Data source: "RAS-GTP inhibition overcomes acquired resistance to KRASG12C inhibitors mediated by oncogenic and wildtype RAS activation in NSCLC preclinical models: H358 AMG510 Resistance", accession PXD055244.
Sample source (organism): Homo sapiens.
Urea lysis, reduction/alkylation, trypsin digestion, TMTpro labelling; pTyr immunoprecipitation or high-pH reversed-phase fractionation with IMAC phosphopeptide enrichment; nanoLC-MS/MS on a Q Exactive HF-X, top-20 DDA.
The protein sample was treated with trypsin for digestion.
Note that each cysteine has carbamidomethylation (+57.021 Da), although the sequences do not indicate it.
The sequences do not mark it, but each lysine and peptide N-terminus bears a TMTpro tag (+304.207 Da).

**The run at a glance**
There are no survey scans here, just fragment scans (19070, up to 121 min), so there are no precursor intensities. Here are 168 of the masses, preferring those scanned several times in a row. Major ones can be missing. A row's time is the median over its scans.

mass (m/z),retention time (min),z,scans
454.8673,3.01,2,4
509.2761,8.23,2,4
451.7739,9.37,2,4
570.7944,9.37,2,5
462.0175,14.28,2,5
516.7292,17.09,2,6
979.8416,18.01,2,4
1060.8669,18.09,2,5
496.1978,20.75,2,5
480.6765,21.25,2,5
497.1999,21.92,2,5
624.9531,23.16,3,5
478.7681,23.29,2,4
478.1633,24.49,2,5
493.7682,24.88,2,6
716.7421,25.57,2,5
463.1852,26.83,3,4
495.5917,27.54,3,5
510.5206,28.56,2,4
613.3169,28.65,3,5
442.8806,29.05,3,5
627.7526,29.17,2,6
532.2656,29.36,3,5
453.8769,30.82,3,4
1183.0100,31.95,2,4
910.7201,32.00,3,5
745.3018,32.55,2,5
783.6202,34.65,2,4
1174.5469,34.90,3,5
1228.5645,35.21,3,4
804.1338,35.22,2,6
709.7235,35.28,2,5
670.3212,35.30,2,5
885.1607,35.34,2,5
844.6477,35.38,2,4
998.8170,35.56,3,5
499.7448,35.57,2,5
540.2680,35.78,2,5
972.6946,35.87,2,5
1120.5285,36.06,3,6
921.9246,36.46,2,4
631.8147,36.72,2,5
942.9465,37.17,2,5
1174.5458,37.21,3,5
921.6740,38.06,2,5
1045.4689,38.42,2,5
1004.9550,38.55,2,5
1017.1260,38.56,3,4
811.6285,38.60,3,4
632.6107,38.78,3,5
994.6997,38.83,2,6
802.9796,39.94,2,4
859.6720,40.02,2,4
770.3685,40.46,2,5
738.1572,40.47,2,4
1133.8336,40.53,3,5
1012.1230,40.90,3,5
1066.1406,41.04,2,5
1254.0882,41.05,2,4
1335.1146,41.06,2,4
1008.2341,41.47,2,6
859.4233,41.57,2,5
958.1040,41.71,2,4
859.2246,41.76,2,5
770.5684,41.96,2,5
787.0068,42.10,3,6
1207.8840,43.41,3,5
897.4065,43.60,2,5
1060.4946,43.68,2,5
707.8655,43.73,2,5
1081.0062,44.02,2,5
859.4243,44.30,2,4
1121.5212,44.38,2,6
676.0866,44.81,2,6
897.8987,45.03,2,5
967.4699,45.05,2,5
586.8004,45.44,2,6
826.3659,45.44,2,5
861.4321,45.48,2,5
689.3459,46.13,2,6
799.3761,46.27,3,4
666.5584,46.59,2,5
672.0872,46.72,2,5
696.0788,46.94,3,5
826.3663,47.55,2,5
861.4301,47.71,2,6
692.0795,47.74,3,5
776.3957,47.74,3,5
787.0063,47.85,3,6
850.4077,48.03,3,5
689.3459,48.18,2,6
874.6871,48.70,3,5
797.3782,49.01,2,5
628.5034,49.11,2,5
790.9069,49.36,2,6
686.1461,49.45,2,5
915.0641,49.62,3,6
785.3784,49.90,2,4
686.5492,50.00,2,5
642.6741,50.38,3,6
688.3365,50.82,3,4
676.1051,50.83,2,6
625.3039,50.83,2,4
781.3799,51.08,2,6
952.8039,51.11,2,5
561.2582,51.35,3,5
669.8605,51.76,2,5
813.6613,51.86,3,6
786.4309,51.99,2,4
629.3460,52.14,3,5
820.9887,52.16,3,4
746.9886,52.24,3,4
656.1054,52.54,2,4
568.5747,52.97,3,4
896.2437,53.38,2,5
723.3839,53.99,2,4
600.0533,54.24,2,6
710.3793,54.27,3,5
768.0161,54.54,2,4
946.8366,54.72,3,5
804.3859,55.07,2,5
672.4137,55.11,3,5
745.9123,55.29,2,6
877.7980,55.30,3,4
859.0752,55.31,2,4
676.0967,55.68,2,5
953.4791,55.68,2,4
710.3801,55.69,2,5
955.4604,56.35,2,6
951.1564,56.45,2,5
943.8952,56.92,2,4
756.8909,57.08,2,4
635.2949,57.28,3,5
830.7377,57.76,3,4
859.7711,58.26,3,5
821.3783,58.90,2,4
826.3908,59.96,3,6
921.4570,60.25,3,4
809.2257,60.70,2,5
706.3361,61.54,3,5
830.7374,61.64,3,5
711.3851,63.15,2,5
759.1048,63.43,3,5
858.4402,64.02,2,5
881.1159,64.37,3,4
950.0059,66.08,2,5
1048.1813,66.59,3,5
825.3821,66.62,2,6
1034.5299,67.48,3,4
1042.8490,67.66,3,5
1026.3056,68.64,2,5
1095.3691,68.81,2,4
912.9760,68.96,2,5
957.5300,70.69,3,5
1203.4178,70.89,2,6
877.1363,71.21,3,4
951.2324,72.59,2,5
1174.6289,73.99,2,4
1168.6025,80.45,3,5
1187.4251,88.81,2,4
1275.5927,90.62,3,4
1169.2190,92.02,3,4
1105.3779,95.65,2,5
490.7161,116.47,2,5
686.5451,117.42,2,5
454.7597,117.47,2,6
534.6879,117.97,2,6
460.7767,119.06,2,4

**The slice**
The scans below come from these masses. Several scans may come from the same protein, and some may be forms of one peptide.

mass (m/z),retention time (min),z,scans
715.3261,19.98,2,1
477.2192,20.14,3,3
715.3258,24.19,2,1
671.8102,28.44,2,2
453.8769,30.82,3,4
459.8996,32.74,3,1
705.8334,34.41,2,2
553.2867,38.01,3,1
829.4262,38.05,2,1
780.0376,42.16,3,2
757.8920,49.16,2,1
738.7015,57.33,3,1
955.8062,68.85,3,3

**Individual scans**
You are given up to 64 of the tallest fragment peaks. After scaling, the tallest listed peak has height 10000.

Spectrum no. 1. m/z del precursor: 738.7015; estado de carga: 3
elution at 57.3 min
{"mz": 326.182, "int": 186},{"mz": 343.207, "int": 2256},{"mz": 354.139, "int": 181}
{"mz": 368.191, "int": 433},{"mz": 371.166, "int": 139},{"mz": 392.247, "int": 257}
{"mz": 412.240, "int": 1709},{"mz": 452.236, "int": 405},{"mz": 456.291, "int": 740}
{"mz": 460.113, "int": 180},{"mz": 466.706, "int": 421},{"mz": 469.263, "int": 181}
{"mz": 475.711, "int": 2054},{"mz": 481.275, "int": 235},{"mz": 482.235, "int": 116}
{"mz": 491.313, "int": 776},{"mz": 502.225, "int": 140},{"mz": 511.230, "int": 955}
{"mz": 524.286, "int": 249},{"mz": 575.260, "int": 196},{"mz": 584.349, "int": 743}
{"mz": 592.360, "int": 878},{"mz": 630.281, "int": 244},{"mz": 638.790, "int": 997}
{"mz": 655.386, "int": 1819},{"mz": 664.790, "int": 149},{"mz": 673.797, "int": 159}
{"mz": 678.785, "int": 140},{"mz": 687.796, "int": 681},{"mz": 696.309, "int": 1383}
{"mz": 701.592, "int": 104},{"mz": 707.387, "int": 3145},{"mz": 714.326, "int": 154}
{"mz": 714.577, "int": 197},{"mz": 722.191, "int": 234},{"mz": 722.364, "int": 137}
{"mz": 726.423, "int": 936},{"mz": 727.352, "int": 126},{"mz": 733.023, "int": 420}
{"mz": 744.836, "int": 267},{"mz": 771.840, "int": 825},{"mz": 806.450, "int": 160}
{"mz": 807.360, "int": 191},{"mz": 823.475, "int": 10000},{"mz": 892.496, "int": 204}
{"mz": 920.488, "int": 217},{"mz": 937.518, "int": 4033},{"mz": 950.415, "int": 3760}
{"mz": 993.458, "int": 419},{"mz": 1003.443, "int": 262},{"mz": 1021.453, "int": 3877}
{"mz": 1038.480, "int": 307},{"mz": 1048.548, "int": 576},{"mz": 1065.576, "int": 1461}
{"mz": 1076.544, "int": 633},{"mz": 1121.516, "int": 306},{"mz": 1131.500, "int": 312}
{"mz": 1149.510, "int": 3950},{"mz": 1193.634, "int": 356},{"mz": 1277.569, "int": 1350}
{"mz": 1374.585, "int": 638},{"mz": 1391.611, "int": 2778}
ID: SVTDY[Phospho]AQQNPAAQIPAR
Confidence: very high, 99%
Annotation: 823.475 is y8, 937.518 is y9, 1149.510 is b7, 1021.453 is b6, 950.415 is b5, 707.387 is b4, 1391.611 is b9, 343.207 is y3, 655.386 is y6, 412.240 is y8++, 1065.576 is y10, 1277.569 is b8, 726.423 is y7, 592.360 is b3, 491.313 is b2, 584.349 is y5, 456.291 is y4, 1374.585 is b9-NH3, 1048.548 is y10-NH3, 368.191 is internal PAAQ, 733.023 is precursor-NH3+++, 993.458 is a6, 1193.634 is y11, 1131.500 is b7-H2O, 1121.516 is a7, 1003.443 is b6-H2O, 392.247 is b1, 481.275 is internal PAAQI, 920.488 is y9-NH3, 575.260 is y15+++, 326.182 is y3-NH3, 469.263 is y9++, 460.113 is internal TDY[Phospho], 806.450 is y8-NH3, 371.166 is internal QQN

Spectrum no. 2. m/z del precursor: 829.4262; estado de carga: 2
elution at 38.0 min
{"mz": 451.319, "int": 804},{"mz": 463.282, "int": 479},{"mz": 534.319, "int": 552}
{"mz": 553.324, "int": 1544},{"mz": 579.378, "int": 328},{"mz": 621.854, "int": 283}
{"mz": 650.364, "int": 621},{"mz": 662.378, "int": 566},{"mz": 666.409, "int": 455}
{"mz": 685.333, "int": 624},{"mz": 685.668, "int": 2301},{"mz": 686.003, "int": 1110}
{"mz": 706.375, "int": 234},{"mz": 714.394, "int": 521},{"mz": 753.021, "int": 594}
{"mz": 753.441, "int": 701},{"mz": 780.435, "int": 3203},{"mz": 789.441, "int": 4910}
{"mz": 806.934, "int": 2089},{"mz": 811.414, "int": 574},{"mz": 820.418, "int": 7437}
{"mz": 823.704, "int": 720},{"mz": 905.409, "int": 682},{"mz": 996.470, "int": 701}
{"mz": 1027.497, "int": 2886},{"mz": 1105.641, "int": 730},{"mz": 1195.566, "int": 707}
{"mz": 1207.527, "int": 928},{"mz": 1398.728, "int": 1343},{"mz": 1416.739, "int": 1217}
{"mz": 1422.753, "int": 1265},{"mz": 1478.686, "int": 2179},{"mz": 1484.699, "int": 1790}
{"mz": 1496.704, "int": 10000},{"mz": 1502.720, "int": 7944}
ID: GTAQY[Phospho]SSQK
Confidence: very high, 99%
Annotation: 820.418 is precursor-H2O++, 780.435 is precursor-H3PO4++, 1207.527 is b8, 451.319 is y1, 1195.566 is y7, 996.470 is y5, 753.441 is y4, 905.409 is b5, 662.378 is b4, 534.319 is b3, 463.282 is b2, 666.409 is y3, 579.378 is y2

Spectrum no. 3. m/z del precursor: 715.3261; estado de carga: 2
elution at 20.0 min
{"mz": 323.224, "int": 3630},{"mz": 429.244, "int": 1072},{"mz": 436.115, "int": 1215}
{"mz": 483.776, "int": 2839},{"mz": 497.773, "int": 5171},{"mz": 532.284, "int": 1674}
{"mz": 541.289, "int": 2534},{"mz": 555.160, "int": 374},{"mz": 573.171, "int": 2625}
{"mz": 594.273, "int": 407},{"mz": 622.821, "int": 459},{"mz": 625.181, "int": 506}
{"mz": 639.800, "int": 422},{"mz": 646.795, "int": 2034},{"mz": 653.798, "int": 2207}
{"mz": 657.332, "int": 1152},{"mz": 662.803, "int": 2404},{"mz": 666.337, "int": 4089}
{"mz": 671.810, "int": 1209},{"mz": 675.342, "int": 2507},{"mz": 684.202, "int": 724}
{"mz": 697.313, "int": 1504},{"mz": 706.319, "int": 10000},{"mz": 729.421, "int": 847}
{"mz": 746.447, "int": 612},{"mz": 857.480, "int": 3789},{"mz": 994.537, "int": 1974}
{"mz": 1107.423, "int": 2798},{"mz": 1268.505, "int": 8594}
ID: HSTVQHSY[Phospho]S
Confidence: very high, 99%
Annotation: 706.319 is precursor-H2O++, 497.773 is b6++, 666.337 is precursor-H3PO4++, 857.480 is b5, 573.171 is y4, 541.289 is b7++, 662.803 is b8++, 653.798 is b8-H2O++, 994.537 is b6, 532.284 is b7-H2O++, 436.115 is y3, 429.244 is b5++, 729.421 is b4, 684.202 is y5-NH3, 555.160 is y4-H2O

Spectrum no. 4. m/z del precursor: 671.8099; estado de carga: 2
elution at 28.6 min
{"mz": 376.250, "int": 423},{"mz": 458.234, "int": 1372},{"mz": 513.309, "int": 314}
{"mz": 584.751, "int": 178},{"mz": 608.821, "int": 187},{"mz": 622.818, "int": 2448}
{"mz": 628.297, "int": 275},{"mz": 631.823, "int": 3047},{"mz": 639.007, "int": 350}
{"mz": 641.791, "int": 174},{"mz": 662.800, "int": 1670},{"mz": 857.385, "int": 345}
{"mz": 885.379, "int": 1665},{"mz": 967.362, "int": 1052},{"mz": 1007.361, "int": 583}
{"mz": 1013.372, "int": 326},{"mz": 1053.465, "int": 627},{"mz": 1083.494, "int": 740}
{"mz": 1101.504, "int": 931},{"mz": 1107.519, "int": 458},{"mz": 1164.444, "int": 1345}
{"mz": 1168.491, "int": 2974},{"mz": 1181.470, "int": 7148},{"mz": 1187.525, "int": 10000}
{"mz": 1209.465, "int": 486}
ID: AHY[Phospho]EPADR
Confidence: very high, 98%
Annotation: 1168.491 is b7, 622.818 is precursor-H3PO4++, 662.800 is precursor-H2O++, 885.379 is b4, 458.234 is y4, 967.362 is y7, 1053.465 is b6, 376.250 is b1, 857.385 is a4, 513.309 is b2, 584.751 is b7++

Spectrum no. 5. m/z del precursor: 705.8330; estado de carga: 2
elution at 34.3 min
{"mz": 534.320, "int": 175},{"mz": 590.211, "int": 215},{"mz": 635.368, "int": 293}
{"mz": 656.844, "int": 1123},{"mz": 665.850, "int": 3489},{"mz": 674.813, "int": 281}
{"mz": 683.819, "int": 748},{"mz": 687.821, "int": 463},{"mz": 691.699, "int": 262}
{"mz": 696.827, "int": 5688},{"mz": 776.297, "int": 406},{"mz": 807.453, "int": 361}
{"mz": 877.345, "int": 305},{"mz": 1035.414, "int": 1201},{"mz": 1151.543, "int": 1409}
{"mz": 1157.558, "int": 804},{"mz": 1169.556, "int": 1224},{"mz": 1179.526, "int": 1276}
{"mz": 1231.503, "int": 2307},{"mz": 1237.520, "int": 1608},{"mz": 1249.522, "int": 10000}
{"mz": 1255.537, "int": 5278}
ID: AGTTATY[Phospho]EGR
Confidence: very high, 99%
Annotation: 696.827 is precursor-H2O++, 1179.526 is b8, 1035.414 is y9, 656.844 is precursor-H3PO4++, 776.297 is y6, 807.453 is b6, 877.345 is y7, 635.368 is b4, 534.320 is b3

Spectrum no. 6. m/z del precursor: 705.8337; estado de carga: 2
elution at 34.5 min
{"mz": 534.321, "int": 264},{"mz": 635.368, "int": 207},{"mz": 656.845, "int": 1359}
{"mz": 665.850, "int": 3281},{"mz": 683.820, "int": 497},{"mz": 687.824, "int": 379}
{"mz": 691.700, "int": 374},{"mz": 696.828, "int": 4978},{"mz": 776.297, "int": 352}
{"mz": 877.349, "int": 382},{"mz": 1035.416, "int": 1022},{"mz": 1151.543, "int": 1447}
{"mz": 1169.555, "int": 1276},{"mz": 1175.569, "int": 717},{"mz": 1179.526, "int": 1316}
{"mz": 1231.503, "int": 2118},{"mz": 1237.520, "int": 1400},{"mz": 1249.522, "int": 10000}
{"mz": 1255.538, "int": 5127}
Same precursor as scan 5 and at about the same time. Shared peaks include that scan's b3, b4, b8, y6, y7 and y9.
ID: AGTTATY[Phospho]EGR
Confidence: high, 90%
Annotation: 696.828 is precursor-H2O++, 656.845 is precursor-H3PO4++, 1179.526 is b8, 1035.416 is y9, 877.349 is y7, 776.297 is y6, 534.321 is b3, 635.368 is b4

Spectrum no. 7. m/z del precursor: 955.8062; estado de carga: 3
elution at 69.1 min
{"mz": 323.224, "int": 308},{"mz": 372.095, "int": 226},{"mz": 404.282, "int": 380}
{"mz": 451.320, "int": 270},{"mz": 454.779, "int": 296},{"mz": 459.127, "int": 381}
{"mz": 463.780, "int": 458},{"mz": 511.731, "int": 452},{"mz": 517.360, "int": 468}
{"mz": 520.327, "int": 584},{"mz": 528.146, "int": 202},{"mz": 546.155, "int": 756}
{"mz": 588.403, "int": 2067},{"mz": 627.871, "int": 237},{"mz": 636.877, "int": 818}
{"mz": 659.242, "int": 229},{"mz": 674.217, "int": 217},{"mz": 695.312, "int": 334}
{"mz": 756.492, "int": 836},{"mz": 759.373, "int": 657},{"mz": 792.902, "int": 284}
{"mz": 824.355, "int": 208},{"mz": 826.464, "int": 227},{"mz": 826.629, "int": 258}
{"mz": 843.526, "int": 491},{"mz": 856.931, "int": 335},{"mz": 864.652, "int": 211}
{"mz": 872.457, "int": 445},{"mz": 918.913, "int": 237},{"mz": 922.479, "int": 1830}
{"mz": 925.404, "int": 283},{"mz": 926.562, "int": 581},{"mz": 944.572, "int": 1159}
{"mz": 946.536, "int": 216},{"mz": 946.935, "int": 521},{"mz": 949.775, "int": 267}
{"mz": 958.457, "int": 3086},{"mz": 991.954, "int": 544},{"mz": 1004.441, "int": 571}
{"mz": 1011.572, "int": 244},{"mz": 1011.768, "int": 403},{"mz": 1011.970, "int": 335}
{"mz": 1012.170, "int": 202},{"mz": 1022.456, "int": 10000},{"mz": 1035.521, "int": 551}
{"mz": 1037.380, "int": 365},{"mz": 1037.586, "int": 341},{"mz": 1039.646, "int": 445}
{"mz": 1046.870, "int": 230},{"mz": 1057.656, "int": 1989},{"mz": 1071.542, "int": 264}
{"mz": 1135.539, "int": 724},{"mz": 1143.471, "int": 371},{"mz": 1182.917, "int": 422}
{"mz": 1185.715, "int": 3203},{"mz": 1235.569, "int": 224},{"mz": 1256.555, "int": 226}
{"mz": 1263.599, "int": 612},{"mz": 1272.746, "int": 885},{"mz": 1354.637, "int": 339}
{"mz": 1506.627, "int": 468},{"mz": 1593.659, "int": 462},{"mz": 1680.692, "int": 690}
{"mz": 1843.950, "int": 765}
ID: VLAPASTLQSSY[Phospho]QIPTENSM[Oxidation]TAR
Confidence: very high, 99%
Annotation: 1022.456 is y9, 1185.715 is b9, 958.457 is y9-CH4SO, 588.403 is b3, 1057.656 is b8, 944.572 is b7, 1272.746 is b10, 756.492 is b5, 1843.950 is b14, 546.155 is internal QSSY[Phospho], 1135.539 is y10, 1680.692 is y14, 1263.599 is y11, 926.562 is b7-H2O, 1004.441 is y9-H2O, 843.526 is b6, 1506.627 is y12, 1593.659 is y13, 511.731 is y9++, 1039.646 is b8-H2O, 459.127 is internal SY[Phospho]Q, 404.282 is b1, 695.312 is y6, 925.404 is y8, 1071.542 is y10-CH4SO, 372.095 is internal Y[Phospho]Q, 824.355 is y7

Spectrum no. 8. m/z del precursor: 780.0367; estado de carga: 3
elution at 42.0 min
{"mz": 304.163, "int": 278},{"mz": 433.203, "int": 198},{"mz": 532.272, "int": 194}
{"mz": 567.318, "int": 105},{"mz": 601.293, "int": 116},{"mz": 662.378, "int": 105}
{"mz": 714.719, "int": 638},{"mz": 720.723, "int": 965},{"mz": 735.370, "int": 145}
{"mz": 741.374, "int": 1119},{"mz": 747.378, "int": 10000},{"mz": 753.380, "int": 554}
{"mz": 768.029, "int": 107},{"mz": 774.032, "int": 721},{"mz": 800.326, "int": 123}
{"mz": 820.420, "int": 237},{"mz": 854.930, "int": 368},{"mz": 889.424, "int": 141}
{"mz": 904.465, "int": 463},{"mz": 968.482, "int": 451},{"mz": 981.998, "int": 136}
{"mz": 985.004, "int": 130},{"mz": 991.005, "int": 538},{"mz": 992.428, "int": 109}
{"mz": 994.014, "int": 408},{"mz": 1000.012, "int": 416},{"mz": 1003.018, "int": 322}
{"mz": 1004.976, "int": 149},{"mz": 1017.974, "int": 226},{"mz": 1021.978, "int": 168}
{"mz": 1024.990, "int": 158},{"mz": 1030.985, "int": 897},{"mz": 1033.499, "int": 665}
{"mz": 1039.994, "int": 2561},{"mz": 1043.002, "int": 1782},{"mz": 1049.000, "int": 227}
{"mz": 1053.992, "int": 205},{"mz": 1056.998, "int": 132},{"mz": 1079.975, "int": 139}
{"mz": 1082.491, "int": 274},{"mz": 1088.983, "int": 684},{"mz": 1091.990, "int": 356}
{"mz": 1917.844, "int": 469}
ID: GTAQY[Phospho]SSQKS[Phospho]VEER
Confidence: high, 95%
Annotation: 747.378 is precursor-H3PO4+++, 774.032 is precursor-H2O+++, 1033.499 is b13-H3PO4++, 904.465 is b11-H3PO4++, 854.930 is b10-H3PO4++, 304.163 is y2, 1082.491 is b13++, 820.420 is b9++, 1017.974 is b12++, 433.203 is y3, 532.272 is y4, 889.424 is y12-H3PO4++, 601.293 is y5-H3PO4, 662.378 is b4

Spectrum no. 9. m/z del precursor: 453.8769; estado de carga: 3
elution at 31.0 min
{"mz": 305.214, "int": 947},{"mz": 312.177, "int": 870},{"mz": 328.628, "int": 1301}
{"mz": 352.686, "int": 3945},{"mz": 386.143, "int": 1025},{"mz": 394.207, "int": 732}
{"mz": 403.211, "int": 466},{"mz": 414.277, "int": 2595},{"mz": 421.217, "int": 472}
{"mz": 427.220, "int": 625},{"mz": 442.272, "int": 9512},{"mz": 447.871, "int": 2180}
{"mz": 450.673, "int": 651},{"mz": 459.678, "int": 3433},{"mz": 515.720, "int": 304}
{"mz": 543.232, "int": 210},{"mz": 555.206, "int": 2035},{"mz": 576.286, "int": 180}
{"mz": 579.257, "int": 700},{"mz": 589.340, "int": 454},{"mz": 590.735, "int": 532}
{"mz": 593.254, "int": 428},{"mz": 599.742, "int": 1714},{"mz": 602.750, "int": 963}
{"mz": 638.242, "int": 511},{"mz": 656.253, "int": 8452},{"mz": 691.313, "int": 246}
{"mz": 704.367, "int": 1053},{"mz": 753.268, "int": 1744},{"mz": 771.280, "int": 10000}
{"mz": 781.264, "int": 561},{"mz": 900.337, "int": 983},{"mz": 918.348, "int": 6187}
ID: HFDTY[Phospho]HR
Confidence: very high, 99%
Annotation: 771.280 is y5, 442.272 is b1, 656.253 is y4, 918.348 is y6, 352.686 is b3++, 459.678 is y6++, 414.277 is a1, 447.871 is precursor-H2O+++, 555.206 is y3, 753.268 is y5-H2O, 328.628 is y4++, 704.367 is b3, 386.143 is y5++, 900.337 is y6-H2O, 305.214 is tag ion, 312.177 is y2, 394.207 is b4-H2O++, 450.673 is y6-H2O++, 638.242 is y4-H2O, 421.217 is precursor-H3PO4+++, 403.211 is b4++, 589.340 is b2, 593.254 is b6++, 515.720 is b5-H2O++

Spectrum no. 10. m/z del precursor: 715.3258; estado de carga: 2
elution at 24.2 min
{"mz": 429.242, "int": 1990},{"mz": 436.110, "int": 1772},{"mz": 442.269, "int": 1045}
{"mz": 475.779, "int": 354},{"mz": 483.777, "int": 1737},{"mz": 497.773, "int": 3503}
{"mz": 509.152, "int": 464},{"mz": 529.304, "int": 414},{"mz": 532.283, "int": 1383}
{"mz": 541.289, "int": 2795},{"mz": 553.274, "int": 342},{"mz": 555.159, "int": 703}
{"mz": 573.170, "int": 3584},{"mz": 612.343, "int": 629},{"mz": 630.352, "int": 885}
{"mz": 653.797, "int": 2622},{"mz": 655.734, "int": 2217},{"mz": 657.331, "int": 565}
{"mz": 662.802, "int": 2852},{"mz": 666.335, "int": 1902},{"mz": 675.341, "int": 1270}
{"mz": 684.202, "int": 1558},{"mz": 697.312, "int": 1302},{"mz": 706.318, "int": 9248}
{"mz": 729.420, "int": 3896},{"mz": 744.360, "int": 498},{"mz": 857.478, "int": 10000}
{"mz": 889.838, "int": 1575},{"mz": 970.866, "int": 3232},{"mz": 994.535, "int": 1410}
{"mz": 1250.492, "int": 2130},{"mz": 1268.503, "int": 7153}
Same precursor as scan 3, but 4 min later. Recurring here: that scan's b5, b5++, b6, b6++, b7++, b8++, y3 and y4.
ID: HSTVQHSY[Phospho]S
Confidence: very high, 99%
Annotation: 857.478 is b5, 706.318 is precursor-H2O++, 729.420 is b4, 573.170 is y4, 497.773 is b6++, 662.802 is b8++, 541.289 is b7++, 653.797 is b8-H2O++, 429.242 is b5++, 666.335 is precursor-H3PO4++, 436.110 is y3, 684.202 is y5-NH3, 994.535 is b6, 532.283 is b7-H2O++, 442.269 is b1, 630.352 is b3, 555.159 is y4-H2O, 612.343 is b3-H2O, 529.304 is b2

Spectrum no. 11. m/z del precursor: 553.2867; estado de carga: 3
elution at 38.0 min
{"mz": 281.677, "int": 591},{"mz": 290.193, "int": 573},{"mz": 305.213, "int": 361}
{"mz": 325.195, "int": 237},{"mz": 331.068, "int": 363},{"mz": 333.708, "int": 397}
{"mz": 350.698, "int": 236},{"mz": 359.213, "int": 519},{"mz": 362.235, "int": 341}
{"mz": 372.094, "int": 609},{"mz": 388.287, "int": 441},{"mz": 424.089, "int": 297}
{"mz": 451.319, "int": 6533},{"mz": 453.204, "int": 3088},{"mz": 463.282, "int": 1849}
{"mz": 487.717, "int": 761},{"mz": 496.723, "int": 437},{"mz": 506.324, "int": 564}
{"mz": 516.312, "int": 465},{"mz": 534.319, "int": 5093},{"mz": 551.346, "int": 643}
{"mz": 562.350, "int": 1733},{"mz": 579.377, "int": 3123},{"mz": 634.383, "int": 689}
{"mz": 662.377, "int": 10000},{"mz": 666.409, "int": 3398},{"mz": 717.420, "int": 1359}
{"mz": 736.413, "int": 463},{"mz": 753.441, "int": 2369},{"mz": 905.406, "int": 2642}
Same neutral mass as scan 2, at another charge and at about the same time. Recurring here: that scan's b2, b3, b4, b5, y1, y2, y3 and y4.
ID: GTAQY[Phospho]SSQK
Confidence: very high, 99%
Annotation: 662.377 is b4, 451.319 is y1, 534.319 is b3, 666.409 is y3, 579.377 is y2, 905.406 is b5, 753.441 is y4, 463.282 is b2, 562.350 is y2-NH3, 634.383 is a4, 372.094 is internal QY[Phospho], 281.677 is y2-NH3++, 290.193 is y2++, 506.324 is a3, 516.312 is b3-H2O, 736.413 is y4-NH3, 333.708 is y3++, 331.068 is internal Y[Phospho]S, 305.213 is tag ion, 362.235 is b1, 325.195 is y3-NH3++

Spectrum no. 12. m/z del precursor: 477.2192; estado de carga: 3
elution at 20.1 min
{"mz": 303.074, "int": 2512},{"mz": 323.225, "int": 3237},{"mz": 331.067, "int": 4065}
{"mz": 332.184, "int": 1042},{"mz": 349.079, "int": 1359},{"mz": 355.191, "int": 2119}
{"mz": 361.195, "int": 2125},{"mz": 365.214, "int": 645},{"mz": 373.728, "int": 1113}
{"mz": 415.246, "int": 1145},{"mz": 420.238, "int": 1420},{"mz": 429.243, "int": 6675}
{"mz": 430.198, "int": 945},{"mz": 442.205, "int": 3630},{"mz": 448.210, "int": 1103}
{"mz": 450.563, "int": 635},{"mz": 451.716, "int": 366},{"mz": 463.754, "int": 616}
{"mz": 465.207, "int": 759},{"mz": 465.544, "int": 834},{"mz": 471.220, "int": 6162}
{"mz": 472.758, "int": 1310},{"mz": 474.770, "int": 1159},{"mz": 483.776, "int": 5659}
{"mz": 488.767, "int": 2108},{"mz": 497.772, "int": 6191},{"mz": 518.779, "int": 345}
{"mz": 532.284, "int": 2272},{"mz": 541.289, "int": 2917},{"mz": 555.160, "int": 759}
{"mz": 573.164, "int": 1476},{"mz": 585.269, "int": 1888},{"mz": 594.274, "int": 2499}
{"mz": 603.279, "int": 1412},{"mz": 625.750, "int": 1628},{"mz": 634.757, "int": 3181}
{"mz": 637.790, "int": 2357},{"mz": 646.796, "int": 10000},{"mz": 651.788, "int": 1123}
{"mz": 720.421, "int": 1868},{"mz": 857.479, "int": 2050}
The same neutral mass as scan 10, at another charge, but 4 min earlier. Recurring here: that scan's b5, b5++, b6++, b7++ and y4.
ID: HSTVQHSY[Phospho]S
Confidence: high, 90%
Annotation: 429.243 is b5++, 497.772 is b6++, 471.220 is precursor-H2O+++, 331.067 is y2-H2O, 541.289 is b7++, 532.284 is b7-H2O++, 488.767 is b6-H2O++, 857.479 is b5, 573.164 is y4, 420.238 is b5-H2O++, 349.079 is y2, 555.160 is y4-H2O, 365.214 is b4++

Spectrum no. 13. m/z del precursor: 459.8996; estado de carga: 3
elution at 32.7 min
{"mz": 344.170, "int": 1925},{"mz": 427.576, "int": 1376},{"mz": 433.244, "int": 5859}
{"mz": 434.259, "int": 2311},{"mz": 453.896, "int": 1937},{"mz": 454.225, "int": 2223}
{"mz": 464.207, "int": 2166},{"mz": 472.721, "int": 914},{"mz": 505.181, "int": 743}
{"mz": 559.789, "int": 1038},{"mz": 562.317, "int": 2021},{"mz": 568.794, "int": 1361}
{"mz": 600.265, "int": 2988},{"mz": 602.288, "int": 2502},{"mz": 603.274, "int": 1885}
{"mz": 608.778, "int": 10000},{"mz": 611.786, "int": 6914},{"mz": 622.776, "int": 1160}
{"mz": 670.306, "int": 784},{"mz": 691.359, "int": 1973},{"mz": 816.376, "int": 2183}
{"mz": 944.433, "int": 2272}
ID: EQEY[Phospho]IRR
Confidence: high, 95%
Annotation: 602.288 is b6++, 434.259 is b1, 944.433 is y6, 454.225 is precursor-NH3+++, 816.376 is y5, 464.207 is y6-NH3++, 562.317 is b2, 691.359 is b3, 453.896 is precursor-H2O+++, 344.170 is y4++, 472.721 is y6++, 670.306 is y4-NH3

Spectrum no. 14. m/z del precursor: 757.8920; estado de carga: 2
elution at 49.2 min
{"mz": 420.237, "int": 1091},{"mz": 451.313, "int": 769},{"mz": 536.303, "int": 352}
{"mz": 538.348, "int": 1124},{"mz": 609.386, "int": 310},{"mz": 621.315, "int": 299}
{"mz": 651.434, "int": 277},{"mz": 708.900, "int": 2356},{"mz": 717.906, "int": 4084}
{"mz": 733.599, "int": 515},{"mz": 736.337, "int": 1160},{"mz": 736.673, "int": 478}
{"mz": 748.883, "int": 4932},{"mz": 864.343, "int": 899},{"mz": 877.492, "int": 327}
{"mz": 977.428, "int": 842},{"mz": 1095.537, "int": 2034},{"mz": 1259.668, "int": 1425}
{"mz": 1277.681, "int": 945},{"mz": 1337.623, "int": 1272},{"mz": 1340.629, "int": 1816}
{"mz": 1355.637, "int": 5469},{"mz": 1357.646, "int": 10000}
ID: DSNY[Phospho]ISK
Confidence: very high, 99%
Annotation: 748.883 is precursor-H2O++, 708.900 is precursor-H3PO4++, 1095.537 is y6, 538.348 is y2, 420.237 is b1, 864.343 is b4, 977.428 is b5, 621.315 is b3, 651.434 is y3

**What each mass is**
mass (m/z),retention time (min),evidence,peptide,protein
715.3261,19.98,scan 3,HSTVQHSY[Phospho]S,DSG2
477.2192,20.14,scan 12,HSTVQHSY[Phospho]S,DSG2
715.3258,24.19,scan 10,HSTVQHSY[Phospho]S,DSG2
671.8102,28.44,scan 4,AHY[Phospho]EPADR,MAP4K4
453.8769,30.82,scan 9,HFDTY[Phospho]HR,PKP2
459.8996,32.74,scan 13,EQEY[Phospho]IRR,MAP4K4 (or a close relative)
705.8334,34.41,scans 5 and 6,AGTTATY[Phospho]EGR,PKP2
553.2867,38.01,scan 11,GTAQY[Phospho]SSQK,PKP2
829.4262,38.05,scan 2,GTAQY[Phospho]SSQK,PKP2
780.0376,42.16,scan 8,GTAQY[Phospho]SSQKS[Phospho]VEER,PKP2
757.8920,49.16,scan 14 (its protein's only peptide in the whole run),DSNY[Phospho]ISK,PDGFRB (rests on one peptide)
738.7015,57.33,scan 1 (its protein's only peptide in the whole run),SVTDY[Phospho]AQQNPAAQIPAR,MYO6 (rests on one peptide)
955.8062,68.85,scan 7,VLAPASTLQSSY[Phospho]QIPTENSM[Oxidation]TAR,DSG2

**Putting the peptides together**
- Scans 2, 5, 6, 8, 9 and 11: 4 peptides of Plakophilin-2 (PKP2, Q99959). These scans cover residues 113-122, 126-139 and 213-219 of its 881 residues.
- Scans 3, 7, 10 and 12: 2 peptides of Desmoglein-2 (DSG2, Q14126). These scans cover residues 1050-1072 and 1110-1118 of its 1118 residues.
- Scans 4 and 13: 2 peptides of Mitogen-activated protein kinase kinase kinase kinase 4 (MAP4K4, O95819). These scans cover residues 464-470 and 558-565 of its 1239 residues. 1 of the peptides could also come from a close relative.